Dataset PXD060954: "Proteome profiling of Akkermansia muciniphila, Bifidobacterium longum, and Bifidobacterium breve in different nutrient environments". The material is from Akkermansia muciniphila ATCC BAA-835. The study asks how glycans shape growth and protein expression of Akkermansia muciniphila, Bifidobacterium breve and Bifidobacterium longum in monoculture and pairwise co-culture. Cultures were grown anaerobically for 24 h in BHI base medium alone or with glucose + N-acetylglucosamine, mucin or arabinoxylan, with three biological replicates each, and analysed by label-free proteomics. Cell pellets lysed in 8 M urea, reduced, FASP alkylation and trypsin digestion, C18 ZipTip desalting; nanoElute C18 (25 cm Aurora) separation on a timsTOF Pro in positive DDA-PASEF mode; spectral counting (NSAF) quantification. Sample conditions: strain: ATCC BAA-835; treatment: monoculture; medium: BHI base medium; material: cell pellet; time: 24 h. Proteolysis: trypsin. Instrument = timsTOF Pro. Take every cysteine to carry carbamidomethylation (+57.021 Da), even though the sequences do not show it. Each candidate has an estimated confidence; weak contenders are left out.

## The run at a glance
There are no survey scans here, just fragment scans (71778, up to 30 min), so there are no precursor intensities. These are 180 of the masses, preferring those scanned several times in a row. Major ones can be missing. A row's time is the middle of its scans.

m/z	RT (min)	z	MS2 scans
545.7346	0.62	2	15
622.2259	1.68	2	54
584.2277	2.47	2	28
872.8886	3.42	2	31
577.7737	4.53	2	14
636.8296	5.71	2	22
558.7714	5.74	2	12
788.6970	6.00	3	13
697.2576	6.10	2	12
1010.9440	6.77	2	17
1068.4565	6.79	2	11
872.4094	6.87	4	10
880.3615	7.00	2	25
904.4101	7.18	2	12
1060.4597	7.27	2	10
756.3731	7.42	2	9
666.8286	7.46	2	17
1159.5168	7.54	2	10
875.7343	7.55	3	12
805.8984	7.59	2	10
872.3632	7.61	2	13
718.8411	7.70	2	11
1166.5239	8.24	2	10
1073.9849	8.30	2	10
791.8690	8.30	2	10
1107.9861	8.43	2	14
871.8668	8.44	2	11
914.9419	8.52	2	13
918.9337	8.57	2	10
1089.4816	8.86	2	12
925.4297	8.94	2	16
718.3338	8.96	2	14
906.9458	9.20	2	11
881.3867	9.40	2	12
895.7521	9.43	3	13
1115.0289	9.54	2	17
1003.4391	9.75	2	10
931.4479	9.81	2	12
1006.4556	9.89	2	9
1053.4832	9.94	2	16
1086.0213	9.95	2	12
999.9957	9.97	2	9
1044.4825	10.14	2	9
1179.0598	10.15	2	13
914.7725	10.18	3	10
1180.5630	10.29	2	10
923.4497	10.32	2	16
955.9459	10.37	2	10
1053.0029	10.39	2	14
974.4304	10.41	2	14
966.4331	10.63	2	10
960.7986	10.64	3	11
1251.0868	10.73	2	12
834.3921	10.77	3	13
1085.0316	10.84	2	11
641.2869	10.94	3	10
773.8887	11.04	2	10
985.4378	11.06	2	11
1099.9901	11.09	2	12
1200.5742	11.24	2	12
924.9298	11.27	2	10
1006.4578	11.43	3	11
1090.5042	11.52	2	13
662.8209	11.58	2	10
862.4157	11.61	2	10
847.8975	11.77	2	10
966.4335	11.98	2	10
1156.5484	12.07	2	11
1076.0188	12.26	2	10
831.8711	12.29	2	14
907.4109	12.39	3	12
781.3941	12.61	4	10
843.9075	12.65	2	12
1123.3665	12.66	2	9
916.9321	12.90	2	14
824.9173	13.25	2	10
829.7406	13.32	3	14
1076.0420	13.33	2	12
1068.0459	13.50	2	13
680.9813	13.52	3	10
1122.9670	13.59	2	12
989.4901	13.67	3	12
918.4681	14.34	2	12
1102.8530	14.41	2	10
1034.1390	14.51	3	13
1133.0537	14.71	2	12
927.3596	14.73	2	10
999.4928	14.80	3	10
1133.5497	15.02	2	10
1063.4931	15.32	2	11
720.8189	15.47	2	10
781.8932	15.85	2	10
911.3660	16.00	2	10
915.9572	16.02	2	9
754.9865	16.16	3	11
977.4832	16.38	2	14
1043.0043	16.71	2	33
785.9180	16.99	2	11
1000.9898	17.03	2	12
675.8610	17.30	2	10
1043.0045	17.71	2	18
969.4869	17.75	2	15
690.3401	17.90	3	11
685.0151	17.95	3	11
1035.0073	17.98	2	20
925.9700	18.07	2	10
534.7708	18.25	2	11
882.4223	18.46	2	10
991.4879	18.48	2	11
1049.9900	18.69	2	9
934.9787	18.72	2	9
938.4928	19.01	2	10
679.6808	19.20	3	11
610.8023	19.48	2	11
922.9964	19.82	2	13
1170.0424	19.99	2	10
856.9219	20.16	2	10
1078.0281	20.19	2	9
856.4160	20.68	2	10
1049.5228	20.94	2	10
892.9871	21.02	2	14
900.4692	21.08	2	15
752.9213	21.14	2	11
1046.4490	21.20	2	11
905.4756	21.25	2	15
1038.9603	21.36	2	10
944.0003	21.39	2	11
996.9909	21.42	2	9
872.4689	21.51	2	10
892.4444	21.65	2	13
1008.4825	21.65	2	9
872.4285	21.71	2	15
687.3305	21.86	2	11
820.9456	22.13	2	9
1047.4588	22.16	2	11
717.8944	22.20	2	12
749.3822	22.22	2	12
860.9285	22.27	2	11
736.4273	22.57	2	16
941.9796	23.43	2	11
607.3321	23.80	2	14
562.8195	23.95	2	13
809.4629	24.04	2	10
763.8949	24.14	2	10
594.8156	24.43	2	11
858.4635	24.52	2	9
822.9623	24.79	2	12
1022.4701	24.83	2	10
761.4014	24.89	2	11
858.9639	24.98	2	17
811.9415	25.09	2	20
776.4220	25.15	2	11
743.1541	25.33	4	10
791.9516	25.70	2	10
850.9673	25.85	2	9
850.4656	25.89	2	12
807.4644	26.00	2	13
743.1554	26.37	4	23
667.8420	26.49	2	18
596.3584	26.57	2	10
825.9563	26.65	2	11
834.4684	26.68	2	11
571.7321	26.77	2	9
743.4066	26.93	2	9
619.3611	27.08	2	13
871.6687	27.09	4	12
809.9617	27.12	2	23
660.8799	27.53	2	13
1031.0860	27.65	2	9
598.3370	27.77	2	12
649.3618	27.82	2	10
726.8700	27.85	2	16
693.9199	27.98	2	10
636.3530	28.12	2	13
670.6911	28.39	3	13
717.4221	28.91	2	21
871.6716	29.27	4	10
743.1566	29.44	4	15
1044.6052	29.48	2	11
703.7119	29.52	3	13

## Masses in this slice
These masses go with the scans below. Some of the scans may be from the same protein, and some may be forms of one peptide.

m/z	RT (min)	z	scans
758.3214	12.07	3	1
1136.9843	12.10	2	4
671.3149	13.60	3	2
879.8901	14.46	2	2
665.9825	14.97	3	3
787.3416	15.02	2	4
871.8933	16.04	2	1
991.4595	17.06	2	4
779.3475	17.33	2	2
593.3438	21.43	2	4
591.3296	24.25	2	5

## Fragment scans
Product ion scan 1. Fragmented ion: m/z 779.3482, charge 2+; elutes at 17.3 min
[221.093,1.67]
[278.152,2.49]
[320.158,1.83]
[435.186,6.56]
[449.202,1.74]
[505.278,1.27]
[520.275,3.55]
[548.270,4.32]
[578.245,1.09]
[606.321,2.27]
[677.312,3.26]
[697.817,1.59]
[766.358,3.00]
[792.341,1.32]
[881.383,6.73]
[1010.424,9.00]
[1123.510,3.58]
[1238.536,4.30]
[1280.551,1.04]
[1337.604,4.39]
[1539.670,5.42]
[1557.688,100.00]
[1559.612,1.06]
Ion assignments: 278.152 (y2), 505.278 (y4), 606.321 (y5), 766.358 (y6), 881.383 (y7), 1010.424 (y8), 1123.510 (y9), 1238.536 (y10), 1337.604 (y11), 697.817 (y12++), 221.093 (b2), 320.158 (b3), 435.186 (b4), 548.270 (b5), 677.312 (b6), 792.341 (b7), 1280.551 (b11), 520.275 (a5), 1557.688 (p)
Top candidate: YGVDLEDCTNIMK (confidence 99%)
Source protein: DUF4197 domain-containing protein (Amuc_0016, B2UL74)

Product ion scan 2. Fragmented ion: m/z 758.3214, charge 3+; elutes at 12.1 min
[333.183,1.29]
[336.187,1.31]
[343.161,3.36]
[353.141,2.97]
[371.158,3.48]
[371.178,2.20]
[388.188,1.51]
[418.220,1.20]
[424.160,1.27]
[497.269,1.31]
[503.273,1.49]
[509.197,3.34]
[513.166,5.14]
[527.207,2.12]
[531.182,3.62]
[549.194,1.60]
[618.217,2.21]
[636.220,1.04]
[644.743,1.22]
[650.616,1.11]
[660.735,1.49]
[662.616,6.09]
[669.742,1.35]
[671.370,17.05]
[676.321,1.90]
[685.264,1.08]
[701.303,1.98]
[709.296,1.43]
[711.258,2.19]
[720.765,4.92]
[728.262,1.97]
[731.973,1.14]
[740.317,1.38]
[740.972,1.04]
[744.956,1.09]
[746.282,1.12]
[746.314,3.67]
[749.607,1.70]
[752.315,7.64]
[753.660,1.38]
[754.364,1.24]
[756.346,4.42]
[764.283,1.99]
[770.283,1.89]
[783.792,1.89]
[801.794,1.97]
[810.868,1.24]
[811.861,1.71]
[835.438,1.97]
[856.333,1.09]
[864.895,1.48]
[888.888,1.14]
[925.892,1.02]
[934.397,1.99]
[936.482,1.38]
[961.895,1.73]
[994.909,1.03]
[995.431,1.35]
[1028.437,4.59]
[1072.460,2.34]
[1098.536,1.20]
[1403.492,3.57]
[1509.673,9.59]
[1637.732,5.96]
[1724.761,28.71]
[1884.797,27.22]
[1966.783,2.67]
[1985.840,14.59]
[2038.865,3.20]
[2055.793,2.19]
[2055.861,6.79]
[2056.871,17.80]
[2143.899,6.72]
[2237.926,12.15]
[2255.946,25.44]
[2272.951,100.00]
Ion assignments: 503.273 (y5), 671.370 (y7), 336.187 (y7++), 1098.536 (y10), 1509.673 (y14), 1637.732 (y15), 1724.761 (y16), 1884.797 (y17), 1985.840 (y18), 662.616 (y18+++), 2056.871 (y19), 2143.899 (y20), 1072.460 (y20++), 549.194 (b5), 636.220 (b6), 764.283 (b7), 669.742 (b12++), 801.794 (b14++), 2055.793 (b19), 810.868 (y15-NH3++), 934.397 (y17-NH3++), 2038.865 (y19-H2O), 371.158 (b4-H2O), 531.182 (b5-H2O), 618.217 (b6-H2O), 746.282 (b7-H2O), 660.735 (b12-H2O++), 711.258 (b13-H2O++), 961.895 (b18-H2O++), 752.315 (p-H2O+++), 2272.951 (p)
Top candidate: ESATCSQCGHGYTYPAGLDAK (confidence 99%)
Source protein: Uncharacterized protein (Amuc_0122, B2ULS3)

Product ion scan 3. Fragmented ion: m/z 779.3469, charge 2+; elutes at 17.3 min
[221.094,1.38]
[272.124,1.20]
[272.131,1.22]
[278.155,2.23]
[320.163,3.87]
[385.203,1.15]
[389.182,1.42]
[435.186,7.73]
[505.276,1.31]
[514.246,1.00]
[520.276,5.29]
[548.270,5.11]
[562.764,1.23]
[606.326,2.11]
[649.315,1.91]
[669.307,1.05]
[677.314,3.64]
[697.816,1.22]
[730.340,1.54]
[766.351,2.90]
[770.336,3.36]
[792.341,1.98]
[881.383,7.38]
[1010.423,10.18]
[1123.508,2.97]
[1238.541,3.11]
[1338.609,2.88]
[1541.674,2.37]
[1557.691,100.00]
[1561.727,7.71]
The same precursor as scan 1 and at about the same time. Recurring here: that scan's y4, y5, y6, y7, y8, y9, y10 and y12++.
Ion assignments: 278.155 (y2), 505.276 (y4), 606.326 (y5), 766.351 (y6), 881.383 (y7), 1010.423 (y8), 1123.508 (y9), 1238.541 (y10), 669.307 (y11++), 697.816 (y12++), 221.094 (b2), 320.163 (b3), 435.186 (b4), 548.270 (b5), 677.314 (b6), 792.341 (b7), 520.276 (a5), 649.315 (a6), 770.336 (p-H2O++), 1557.691 (p), 272.124 (internal GVD)
Top candidate: YGVDLEDCTNIMK (confidence 99%)
Source protein: DUF4197 domain-containing protein (Amuc_0016, B2UL74)

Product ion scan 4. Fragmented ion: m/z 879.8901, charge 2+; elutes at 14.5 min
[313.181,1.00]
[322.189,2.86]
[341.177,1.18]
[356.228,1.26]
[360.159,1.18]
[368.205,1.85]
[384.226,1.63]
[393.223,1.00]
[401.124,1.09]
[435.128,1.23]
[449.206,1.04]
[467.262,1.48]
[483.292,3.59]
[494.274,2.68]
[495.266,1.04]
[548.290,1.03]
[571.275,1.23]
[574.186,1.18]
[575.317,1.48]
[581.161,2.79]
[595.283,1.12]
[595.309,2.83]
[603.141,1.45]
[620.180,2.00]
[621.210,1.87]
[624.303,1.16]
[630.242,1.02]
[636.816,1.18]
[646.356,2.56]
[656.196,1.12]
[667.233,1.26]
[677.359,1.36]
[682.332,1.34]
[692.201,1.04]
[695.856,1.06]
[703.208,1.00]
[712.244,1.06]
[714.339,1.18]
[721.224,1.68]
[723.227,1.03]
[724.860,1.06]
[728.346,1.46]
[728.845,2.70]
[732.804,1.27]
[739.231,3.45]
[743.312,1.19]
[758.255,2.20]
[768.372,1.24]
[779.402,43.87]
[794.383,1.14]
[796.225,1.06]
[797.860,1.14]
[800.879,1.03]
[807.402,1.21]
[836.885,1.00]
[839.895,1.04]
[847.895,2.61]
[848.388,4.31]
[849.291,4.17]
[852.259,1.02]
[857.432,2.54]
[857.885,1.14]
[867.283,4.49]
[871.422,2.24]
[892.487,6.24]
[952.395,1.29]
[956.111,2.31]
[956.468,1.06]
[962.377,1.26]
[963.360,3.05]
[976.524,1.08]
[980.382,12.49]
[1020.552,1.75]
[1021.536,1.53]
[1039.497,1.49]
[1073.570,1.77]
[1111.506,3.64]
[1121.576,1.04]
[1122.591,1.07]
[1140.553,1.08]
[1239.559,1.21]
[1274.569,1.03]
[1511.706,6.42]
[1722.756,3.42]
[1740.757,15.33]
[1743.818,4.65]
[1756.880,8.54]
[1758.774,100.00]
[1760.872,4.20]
Ion assignments: 322.189 (y2), 393.223 (y3), 494.274 (y4), 595.309 (y5), 779.402 (y7), 892.487 (y8), 1020.552 (y9), 1121.576 (y10), 1511.706 (y14), 581.161 (b5), 739.231 (b7), 867.283 (b8), 980.382 (b9), 574.186 (b6-CH4SO), 620.180 (b6-H2O), 721.224 (b7-H2O), 849.291 (b8-H2O), 962.377 (b9-H2O), 963.360 (b9-NH3), 847.895 (p-CH4SO++), 1758.774 (p)
Top candidate: SCGM[+15.9949]EGTQLPSTTAFR (confidence 99%)
Source protein: DUF4197 domain-containing protein (Amuc_0016, B2UL74)

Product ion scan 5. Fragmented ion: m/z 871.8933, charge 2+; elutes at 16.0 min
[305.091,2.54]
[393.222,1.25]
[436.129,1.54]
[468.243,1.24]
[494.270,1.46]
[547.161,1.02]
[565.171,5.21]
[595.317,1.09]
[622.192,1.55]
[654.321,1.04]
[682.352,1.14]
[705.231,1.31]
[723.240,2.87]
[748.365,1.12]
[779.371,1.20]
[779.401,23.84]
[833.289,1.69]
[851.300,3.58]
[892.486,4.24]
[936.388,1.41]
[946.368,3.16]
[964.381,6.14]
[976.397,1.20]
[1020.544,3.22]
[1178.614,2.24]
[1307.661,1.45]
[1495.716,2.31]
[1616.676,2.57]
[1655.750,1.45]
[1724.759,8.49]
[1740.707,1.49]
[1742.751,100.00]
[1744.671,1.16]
Relative to scan 4, the neutral mass is about 15.99 Da lighter. The peaks in common include that scan's y3, y4, y5, y7, y8 and y9. Moved by the same mass: that scan's b5 to 565.171, b7 to 723.240, b8 to 851.300, b9 to 964.381, y14 to 1495.716.
Ion assignments: 393.222 (y3), 494.270 (y4), 595.317 (y5), 682.352 (y6), 779.401 (y7), 892.486 (y8), 1020.544 (y9), 1178.614 (y11), 1307.661 (y12), 1495.716 (y14), 748.365 (y14++), 1655.750 (y15), 305.091 (b3), 436.129 (b4), 565.171 (b5), 622.192 (b6), 723.240 (b7), 851.300 (b8), 964.381 (b9), 547.161 (b5-H2O), 705.231 (b7-H2O), 833.289 (b8-H2O), 946.368 (b9-H2O), 936.388 (a9)
Top candidate: SCGMEGTQLPSTTAFR (confidence 99%)
Source protein: DUF4197 domain-containing protein (Amuc_0016, B2UL74)

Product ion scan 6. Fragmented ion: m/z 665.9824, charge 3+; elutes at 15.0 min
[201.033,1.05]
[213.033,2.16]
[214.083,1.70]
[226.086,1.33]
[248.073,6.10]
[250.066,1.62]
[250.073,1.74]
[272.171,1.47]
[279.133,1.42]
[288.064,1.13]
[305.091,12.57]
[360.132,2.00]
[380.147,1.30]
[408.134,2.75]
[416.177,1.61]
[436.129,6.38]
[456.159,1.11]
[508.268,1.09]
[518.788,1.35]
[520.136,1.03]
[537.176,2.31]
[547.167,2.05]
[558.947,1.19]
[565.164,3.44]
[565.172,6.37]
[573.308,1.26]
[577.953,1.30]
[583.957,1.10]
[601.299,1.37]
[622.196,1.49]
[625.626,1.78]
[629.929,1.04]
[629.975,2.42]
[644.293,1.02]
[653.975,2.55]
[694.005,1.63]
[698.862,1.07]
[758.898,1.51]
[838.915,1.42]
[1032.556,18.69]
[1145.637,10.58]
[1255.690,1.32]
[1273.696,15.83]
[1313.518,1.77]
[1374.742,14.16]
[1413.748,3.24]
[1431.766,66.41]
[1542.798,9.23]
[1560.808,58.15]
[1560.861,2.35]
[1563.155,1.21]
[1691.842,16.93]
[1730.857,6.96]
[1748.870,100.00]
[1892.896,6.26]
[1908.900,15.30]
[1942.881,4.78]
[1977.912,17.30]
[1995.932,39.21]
Relative to scan 5, this peptide measures about 253.15 Da heavier. Shared peaks include that scan's b3, b4, b5 and b6. Moved by the same mass: scan 5's y7 to 1032.556 (y9 here), y8 to 1145.637 (y10 here), y9 to 1273.696 (y11 here), y11 to 1431.766 (y13 here), y12 to 1560.808 (y14 here).
Ion assignments: 272.171 (y2), 1032.556 (y9), 1145.637 (y10), 1273.696 (y11), 1374.742 (y12), 1431.766 (y13), 1560.808 (y14), 1691.842 (y15), 1748.870 (y16), 1908.900 (y17), 248.073 (b2), 305.091 (b3), 436.129 (b4), 565.172 (b5), 622.196 (b6), 508.268 (y9-NH3++), 1255.690 (y11-H2O), 1413.748 (y13-H2O), 1542.798 (y14-H2O), 1730.857 (y16-H2O), 547.167 (b5-H2O), 408.134 (a4), 537.176 (a5), 1995.932 (p), 416.177 (internal EGTQ)
Top candidate: SCGMEGTQLPSTTAFRPR (confidence 99%)
Source protein: DUF4197 domain-containing protein (Amuc_0016, B2UL74)

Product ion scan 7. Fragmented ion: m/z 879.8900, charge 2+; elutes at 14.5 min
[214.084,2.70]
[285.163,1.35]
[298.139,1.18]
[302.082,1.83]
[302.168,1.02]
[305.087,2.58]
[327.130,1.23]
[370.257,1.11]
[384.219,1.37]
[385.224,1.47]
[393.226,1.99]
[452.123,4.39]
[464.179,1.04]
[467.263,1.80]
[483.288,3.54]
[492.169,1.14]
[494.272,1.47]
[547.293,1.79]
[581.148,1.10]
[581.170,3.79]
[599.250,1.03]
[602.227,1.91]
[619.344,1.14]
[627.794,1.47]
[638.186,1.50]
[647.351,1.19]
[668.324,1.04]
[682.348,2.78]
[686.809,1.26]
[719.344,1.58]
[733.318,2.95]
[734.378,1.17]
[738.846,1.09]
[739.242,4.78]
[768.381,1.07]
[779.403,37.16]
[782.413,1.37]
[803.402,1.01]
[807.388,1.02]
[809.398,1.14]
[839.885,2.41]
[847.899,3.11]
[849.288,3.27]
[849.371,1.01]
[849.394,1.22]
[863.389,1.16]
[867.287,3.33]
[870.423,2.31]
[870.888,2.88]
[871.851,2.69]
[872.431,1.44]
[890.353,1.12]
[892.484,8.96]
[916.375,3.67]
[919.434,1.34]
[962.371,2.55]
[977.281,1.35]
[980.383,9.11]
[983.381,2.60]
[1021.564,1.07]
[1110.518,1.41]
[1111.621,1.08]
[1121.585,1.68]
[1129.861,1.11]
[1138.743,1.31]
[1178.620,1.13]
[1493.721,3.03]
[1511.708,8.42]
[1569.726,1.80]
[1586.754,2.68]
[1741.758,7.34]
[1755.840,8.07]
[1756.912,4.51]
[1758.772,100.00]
Same precursor as scan 4 and at about the same time. Shared peaks include scan 4's b8, b9, y3, y4, y7, y8, y10 and y14.
Ion assignments: 393.226 (y3), 494.272 (y4), 682.348 (y6), 779.403 (y7), 892.484 (y8), 1121.585 (y10), 1178.620 (y11), 1511.708 (y14), 305.087 (b3), 452.123 (b4), 581.170 (b5), 638.186 (b6), 739.242 (b7), 867.287 (b8), 980.383 (b9), 719.344 (y13-NH3++), 1493.721 (y14-H2O), 849.288 (b8-H2O), 916.375 (b9-CH4SO), 962.371 (b9-H2O), 870.888 (p-H2O++), 1758.772 (p)
Top candidate: SCGM[+15.9949]EGTQLPSTTAFR (confidence 99%)
Source protein: DUF4197 domain-containing protein (Amuc_0016, B2UL74)

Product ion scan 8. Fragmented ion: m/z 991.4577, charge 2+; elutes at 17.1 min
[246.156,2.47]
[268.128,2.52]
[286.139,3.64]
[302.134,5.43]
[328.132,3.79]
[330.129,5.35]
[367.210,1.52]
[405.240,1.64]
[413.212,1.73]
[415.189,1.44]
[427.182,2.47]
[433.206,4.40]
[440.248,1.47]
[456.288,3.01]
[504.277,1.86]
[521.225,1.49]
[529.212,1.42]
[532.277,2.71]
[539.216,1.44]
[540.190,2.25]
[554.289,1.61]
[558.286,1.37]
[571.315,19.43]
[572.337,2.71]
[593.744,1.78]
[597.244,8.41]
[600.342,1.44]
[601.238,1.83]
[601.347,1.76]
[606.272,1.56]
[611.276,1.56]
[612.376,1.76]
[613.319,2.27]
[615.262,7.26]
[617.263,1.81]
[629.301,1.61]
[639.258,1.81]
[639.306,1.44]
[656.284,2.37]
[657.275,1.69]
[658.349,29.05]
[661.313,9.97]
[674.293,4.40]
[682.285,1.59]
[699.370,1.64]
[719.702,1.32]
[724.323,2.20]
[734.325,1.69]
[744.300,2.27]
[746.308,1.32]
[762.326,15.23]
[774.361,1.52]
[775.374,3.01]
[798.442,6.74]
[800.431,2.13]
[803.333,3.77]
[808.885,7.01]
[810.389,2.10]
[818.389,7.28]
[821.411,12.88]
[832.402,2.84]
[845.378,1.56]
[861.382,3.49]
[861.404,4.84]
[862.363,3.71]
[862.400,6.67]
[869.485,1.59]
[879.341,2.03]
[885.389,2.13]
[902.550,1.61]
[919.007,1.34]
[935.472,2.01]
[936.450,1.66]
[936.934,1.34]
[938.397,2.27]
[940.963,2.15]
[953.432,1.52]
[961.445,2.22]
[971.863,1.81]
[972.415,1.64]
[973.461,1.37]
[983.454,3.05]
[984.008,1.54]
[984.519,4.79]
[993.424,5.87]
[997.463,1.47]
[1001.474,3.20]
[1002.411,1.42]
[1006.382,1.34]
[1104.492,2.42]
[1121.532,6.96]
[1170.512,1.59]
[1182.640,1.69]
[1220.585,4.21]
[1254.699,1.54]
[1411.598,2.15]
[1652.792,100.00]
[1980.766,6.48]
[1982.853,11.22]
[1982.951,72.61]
Ion assignments: 246.156 (y2), 571.315 (y5), 658.349 (y6), 821.411 (y7), 935.472 (y8), 1121.532 (y10), 1220.585 (y11), 1652.792 (y15), 330.129 (b3), 427.182 (b4), 615.262 (b6), 762.326 (b7), 861.404 (b8), 1411.598 (b13), 554.289 (y5-NH3), 1104.492 (y10-NH3), 818.389 (y15-NH3++), 597.244 (b6-H2O), 972.415 (b9-H2O), 302.134 (a3), 268.128 (internal PST-H2O), 286.139 (internal PST), 433.206 (internal PSTF), 532.277 (internal PSTFV), 661.313 (internal PSTFVE)
Top candidate: DDVPSTFVEGNYSPEVAR (confidence 99%)
Source protein: DUF4197 domain-containing protein (Amuc_0016, B2UL74)

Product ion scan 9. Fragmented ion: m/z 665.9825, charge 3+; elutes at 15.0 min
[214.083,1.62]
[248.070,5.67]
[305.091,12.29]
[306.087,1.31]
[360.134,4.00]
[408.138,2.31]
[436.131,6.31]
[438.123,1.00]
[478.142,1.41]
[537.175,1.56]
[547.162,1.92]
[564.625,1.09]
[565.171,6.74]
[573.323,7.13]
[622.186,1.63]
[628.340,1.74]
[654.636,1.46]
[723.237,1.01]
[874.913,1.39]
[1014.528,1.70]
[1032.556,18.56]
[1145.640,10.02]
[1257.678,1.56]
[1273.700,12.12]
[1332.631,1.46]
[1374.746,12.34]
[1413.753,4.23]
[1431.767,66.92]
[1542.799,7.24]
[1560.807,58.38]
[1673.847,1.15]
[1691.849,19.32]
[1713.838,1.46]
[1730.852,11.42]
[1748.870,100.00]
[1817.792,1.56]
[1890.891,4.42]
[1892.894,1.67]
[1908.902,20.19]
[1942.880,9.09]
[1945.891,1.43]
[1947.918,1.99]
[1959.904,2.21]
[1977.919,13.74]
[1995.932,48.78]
Same precursor as scan 6 and at about the same time. Shared peaks include scan 6's y10, y11, y12, y13, y14, y15, y16 and y17.
Ion assignments: 1032.556 (y9), 1145.640 (y10), 573.323 (y10++), 1273.700 (y11), 1374.746 (y12), 1431.767 (y13), 1560.807 (y14), 1691.849 (y15), 564.625 (y15+++), 1748.870 (y16), 1908.902 (y17), 248.070 (b2), 305.091 (b3), 436.131 (b4), 565.171 (b5), 723.237 (b7), 1413.753 (y13-H2O), 1542.799 (y14-H2O), 1673.847 (y15-H2O), 1730.852 (y16-H2O), 1890.891 (y17-H2O), 547.162 (b5-H2O), 408.138 (a4), 537.175 (a5), 1995.932 (p), 478.142 (internal CGME)
Top candidate: SCGMEGTQLPSTTAFRPR (confidence 99%)
Source protein: DUF4197 domain-containing protein (Amuc_0016, B2UL74)

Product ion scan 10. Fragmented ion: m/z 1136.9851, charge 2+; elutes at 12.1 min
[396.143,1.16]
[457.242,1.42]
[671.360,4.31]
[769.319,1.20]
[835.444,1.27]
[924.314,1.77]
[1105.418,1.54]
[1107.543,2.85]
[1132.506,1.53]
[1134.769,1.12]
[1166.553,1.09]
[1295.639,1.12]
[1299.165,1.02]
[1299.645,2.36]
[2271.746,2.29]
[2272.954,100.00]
Ion assignments: 671.360 (y7), 924.314 (b8), 2272.954 (p)
Top candidate: ESATCSQCGHGYTYPAGLDAK (confidence 60%)
Source protein: Uncharacterized protein (Amuc_0122, B2ULS3), if the peptide is right

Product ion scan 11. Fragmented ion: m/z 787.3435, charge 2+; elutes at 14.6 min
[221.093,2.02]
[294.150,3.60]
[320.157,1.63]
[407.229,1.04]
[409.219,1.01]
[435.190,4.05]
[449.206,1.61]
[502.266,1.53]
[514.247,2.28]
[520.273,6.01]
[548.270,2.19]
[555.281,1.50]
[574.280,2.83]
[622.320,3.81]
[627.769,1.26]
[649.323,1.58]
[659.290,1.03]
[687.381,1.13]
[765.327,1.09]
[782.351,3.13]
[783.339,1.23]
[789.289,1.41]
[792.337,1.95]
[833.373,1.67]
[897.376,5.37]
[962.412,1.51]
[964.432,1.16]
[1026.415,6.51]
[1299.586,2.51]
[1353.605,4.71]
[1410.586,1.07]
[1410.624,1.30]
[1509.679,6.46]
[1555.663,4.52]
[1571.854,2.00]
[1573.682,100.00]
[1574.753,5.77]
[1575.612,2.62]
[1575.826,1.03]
Compared with scan 1, this peptide measures about 15.99 Da heavier. Shared peaks include scan 1's b2, b3, b4, b5 and b7. Shifted by that mass: scan 1's y2 to 294.150, y5 to 622.320, y6 to 782.351, y7 to 897.376, y8 to 1026.415.
Ion assignments: 294.150 (y2), 407.229 (y3), 622.320 (y5), 782.351 (y6), 897.376 (y7), 1026.415 (y8), 627.769 (y10++), 1353.605 (y11), 1410.624 (y12), 221.093 (b2), 320.157 (b3), 435.190 (b4), 548.270 (b5), 792.337 (b7), 765.327 (y6-NH3), 520.273 (a5), 1573.682 (p)
Top candidate: YGVDLEDCTNIM[+15.9949]K (confidence 99%)
Source protein: DUF4197 domain-containing protein (Amuc_0016, B2UL74)

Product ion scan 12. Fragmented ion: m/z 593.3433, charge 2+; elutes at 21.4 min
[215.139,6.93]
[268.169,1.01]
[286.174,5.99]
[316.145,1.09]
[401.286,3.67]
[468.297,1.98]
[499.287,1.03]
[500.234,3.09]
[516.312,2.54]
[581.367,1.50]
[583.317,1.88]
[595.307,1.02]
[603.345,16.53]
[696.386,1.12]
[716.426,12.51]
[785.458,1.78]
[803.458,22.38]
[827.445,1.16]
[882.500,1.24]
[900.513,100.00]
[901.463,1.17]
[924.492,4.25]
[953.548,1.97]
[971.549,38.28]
Ion assignments: 401.286 (y3), 516.312 (y4), 603.345 (y5), 716.426 (y6), 803.458 (y7), 900.513 (y8), 971.549 (y9), 215.139 (b2), 286.174 (b3), 499.287 (y4-NH3), 882.500 (y8-H2O), 953.548 (y9-H2O), 500.234 (internal PSISD)
Top candidate: TLAPSISDILR (confidence 99%)
Source protein: DUF4197 domain-containing protein (Amuc_0016, B2UL74)

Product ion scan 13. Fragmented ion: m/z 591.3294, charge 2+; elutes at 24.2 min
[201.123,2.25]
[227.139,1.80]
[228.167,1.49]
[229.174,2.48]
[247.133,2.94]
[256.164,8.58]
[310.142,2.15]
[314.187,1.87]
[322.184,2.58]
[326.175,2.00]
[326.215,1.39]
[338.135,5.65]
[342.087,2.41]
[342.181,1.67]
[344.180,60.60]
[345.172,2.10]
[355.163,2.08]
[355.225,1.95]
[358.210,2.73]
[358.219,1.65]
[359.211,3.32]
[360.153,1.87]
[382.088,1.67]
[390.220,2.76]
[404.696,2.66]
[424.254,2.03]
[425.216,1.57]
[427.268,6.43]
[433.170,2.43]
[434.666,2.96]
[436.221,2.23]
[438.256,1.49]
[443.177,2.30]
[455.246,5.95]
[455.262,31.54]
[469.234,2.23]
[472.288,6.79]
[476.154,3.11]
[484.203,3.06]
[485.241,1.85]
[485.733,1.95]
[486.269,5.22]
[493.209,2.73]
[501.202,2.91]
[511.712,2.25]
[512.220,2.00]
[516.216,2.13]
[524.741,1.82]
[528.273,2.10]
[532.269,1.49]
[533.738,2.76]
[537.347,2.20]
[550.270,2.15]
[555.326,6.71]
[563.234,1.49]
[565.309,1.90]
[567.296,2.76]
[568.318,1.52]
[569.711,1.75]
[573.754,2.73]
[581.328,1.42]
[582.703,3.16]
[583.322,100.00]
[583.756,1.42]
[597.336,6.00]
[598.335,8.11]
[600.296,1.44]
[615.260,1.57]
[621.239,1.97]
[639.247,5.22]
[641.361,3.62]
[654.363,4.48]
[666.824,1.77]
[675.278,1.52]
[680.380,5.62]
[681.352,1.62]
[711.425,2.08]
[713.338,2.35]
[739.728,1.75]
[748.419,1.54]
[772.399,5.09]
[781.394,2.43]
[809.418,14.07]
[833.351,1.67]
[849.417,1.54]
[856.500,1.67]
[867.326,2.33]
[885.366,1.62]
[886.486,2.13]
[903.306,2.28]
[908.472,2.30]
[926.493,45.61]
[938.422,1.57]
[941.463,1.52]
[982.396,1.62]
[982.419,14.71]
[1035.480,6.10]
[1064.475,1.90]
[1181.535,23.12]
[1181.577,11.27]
Ion assignments: none
Top candidate: no peptide assigned

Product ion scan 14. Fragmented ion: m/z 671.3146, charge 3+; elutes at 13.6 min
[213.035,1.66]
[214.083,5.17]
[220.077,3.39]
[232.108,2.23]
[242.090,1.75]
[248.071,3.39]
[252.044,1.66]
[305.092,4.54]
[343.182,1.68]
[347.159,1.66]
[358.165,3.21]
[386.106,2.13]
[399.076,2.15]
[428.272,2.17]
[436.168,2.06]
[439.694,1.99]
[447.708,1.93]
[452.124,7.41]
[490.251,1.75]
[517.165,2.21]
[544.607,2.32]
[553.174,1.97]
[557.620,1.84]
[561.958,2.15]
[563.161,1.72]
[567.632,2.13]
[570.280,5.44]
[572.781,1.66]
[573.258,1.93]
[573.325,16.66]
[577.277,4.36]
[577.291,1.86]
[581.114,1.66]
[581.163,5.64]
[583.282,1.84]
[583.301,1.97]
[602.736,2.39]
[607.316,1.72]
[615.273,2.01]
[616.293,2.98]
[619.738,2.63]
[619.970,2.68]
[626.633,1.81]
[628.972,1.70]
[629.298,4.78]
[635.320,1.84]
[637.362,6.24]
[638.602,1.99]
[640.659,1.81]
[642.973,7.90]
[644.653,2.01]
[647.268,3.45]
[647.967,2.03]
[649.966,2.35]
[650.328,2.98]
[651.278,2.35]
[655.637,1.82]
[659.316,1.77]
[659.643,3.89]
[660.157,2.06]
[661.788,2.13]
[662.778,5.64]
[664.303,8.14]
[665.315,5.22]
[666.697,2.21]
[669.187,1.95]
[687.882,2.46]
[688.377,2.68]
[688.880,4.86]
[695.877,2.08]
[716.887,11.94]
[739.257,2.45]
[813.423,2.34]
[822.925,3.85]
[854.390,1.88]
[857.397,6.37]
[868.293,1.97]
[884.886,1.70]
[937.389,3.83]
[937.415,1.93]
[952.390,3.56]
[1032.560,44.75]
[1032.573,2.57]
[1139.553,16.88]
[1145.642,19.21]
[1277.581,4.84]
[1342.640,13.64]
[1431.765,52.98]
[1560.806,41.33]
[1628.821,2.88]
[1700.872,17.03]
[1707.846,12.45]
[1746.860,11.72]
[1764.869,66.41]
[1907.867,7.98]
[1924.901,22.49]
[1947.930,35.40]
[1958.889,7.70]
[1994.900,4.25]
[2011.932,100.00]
Relative to scan 9, the neutral mass is about 16.00 Da heavier. Recurring here: scan 9's b2, b3, y9, y10, y10++, y13 and y14. Moved by the same mass: that scan's b4 to 452.124, b5 to 581.163, y15 to 1707.846, y16 to 1764.869, y17 to 1924.901.
Ion assignments: 428.272 (y3), 1032.560 (y9), 1145.642 (y10), 573.325 (y10++), 637.362 (y11++), 687.882 (y12++), 1431.765 (y13), 1560.806 (y14), 1707.846 (y15), 1764.869 (y16), 1924.901 (y17), 248.071 (b2), 305.092 (b3), 452.124 (b4), 581.163 (b5), 1700.872 (y16-CH4SO), 1746.860 (y16-H2O), 1907.867 (y17-NH3), 563.161 (b5-H2O), 220.077 (a2), 553.174 (a5), 665.315 (p-H2O+++), 2011.932 (p), 688.377 (y12++ isotope)
Top candidate: SCGM[+15.9949]EGTQLPSTTAFRPR (confidence 99%)
Source protein: DUF4197 domain-containing protein (Amuc_0016, B2UL74)

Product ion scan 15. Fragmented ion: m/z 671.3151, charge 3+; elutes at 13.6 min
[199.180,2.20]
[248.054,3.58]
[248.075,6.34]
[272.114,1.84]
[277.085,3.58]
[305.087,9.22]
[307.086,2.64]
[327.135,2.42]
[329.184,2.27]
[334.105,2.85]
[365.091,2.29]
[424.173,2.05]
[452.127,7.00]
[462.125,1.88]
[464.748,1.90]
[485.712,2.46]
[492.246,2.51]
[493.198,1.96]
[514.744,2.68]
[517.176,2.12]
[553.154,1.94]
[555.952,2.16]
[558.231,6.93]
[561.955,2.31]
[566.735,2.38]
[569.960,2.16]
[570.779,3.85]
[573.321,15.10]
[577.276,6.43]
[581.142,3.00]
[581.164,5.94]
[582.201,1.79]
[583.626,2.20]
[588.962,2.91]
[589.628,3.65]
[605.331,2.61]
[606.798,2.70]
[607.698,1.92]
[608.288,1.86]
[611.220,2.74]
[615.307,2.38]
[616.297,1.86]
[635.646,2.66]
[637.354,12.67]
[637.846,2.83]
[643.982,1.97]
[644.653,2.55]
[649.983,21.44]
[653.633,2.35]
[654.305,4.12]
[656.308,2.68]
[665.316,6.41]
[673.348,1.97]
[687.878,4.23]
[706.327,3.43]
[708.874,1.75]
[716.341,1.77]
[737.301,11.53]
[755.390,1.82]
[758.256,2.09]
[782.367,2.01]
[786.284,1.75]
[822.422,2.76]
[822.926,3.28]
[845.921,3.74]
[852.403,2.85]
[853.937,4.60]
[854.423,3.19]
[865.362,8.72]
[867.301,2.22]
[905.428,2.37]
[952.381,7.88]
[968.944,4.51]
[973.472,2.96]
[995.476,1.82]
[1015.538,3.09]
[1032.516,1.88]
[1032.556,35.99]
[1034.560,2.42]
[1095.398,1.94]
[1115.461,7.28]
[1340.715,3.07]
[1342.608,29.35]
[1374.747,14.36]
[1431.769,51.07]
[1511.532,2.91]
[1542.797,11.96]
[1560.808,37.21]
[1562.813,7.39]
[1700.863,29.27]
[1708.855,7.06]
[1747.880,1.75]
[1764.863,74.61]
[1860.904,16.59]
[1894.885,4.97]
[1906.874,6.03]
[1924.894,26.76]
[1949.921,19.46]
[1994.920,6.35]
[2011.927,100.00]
The same precursor as scan 14 and at about the same time. Recurring here: that scan's y9, y10++, y11++, y12++, y13, y14, y16 and y17.
Ion assignments: 1032.556 (y9), 573.321 (y10++), 637.354 (y11++), 1374.747 (y12), 687.878 (y12++), 1431.769 (y13), 1560.808 (y14), 854.423 (y15++), 1764.863 (y16), 588.962 (y16+++), 1924.894 (y17), 305.087 (b3), 452.127 (b4), 581.164 (b5), 867.301 (b8), 1015.538 (y9-NH3), 1542.797 (y14-H2O), 822.422 (y15-CH4SO++), 845.921 (y15-NH3++), 1700.863 (y16-CH4SO), 1860.904 (y17-CH4SO), 1906.874 (y17-H2O), 649.983 (p-CH4SO+++), 665.316 (p-H2O+++), 2011.927 (p), 277.085 (internal M[+15.9949]E), 334.105 (internal GM[+15.9949]E), 365.091 (internal CGM[+15.9949]), 822.926 (y15-CH4SO++ isotope)
Top candidate: SCGM[+15.9949]EGTQLPSTTAFRPR (confidence 99%)
Source protein: DUF4197 domain-containing protein (Amuc_0016, B2UL74)

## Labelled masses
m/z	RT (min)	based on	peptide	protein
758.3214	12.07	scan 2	ESATCSQCGHGYTYPAGLDAK	Uncharacterized protein (B2ULS3)
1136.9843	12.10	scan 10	ESATCSQCGHGYTYPAGLDAK (uncertain)	Uncharacterized protein (B2ULS3), if the peptide is right
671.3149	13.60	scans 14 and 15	SCGM[+15.9949]EGTQLPSTTAFRPR	DUF4197 domain-containing protein (B2UL74)
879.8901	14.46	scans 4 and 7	SCGM[+15.9949]EGTQLPSTTAFR	DUF4197 domain-containing protein (B2UL74)
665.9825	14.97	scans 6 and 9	SCGMEGTQLPSTTAFRPR	DUF4197 domain-containing protein (B2UL74)
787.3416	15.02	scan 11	YGVDLEDCTNIM[+15.9949]K	DUF4197 domain-containing protein (B2UL74)
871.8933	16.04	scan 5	SCGMEGTQLPSTTAFR	DUF4197 domain-containing protein (B2UL74)
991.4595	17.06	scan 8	DDVPSTFVEGNYSPEVAR	DUF4197 domain-containing protein (B2UL74)
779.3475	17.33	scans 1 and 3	YGVDLEDCTNIMK	DUF4197 domain-containing protein (B2UL74)
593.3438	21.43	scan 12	TLAPSISDILR	DUF4197 domain-containing protein (B2UL74)
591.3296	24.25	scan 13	unknown	-

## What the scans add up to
- Scans 1, 3, 4, 5, 6, 7, 8, 9, 11, 12, 14 and 15: 5 peptides of DUF4197 domain-containing protein (Amuc_0016, B2UL74). These scans cover residues 30-47, 136-148 and 150-178 of its 202 residues.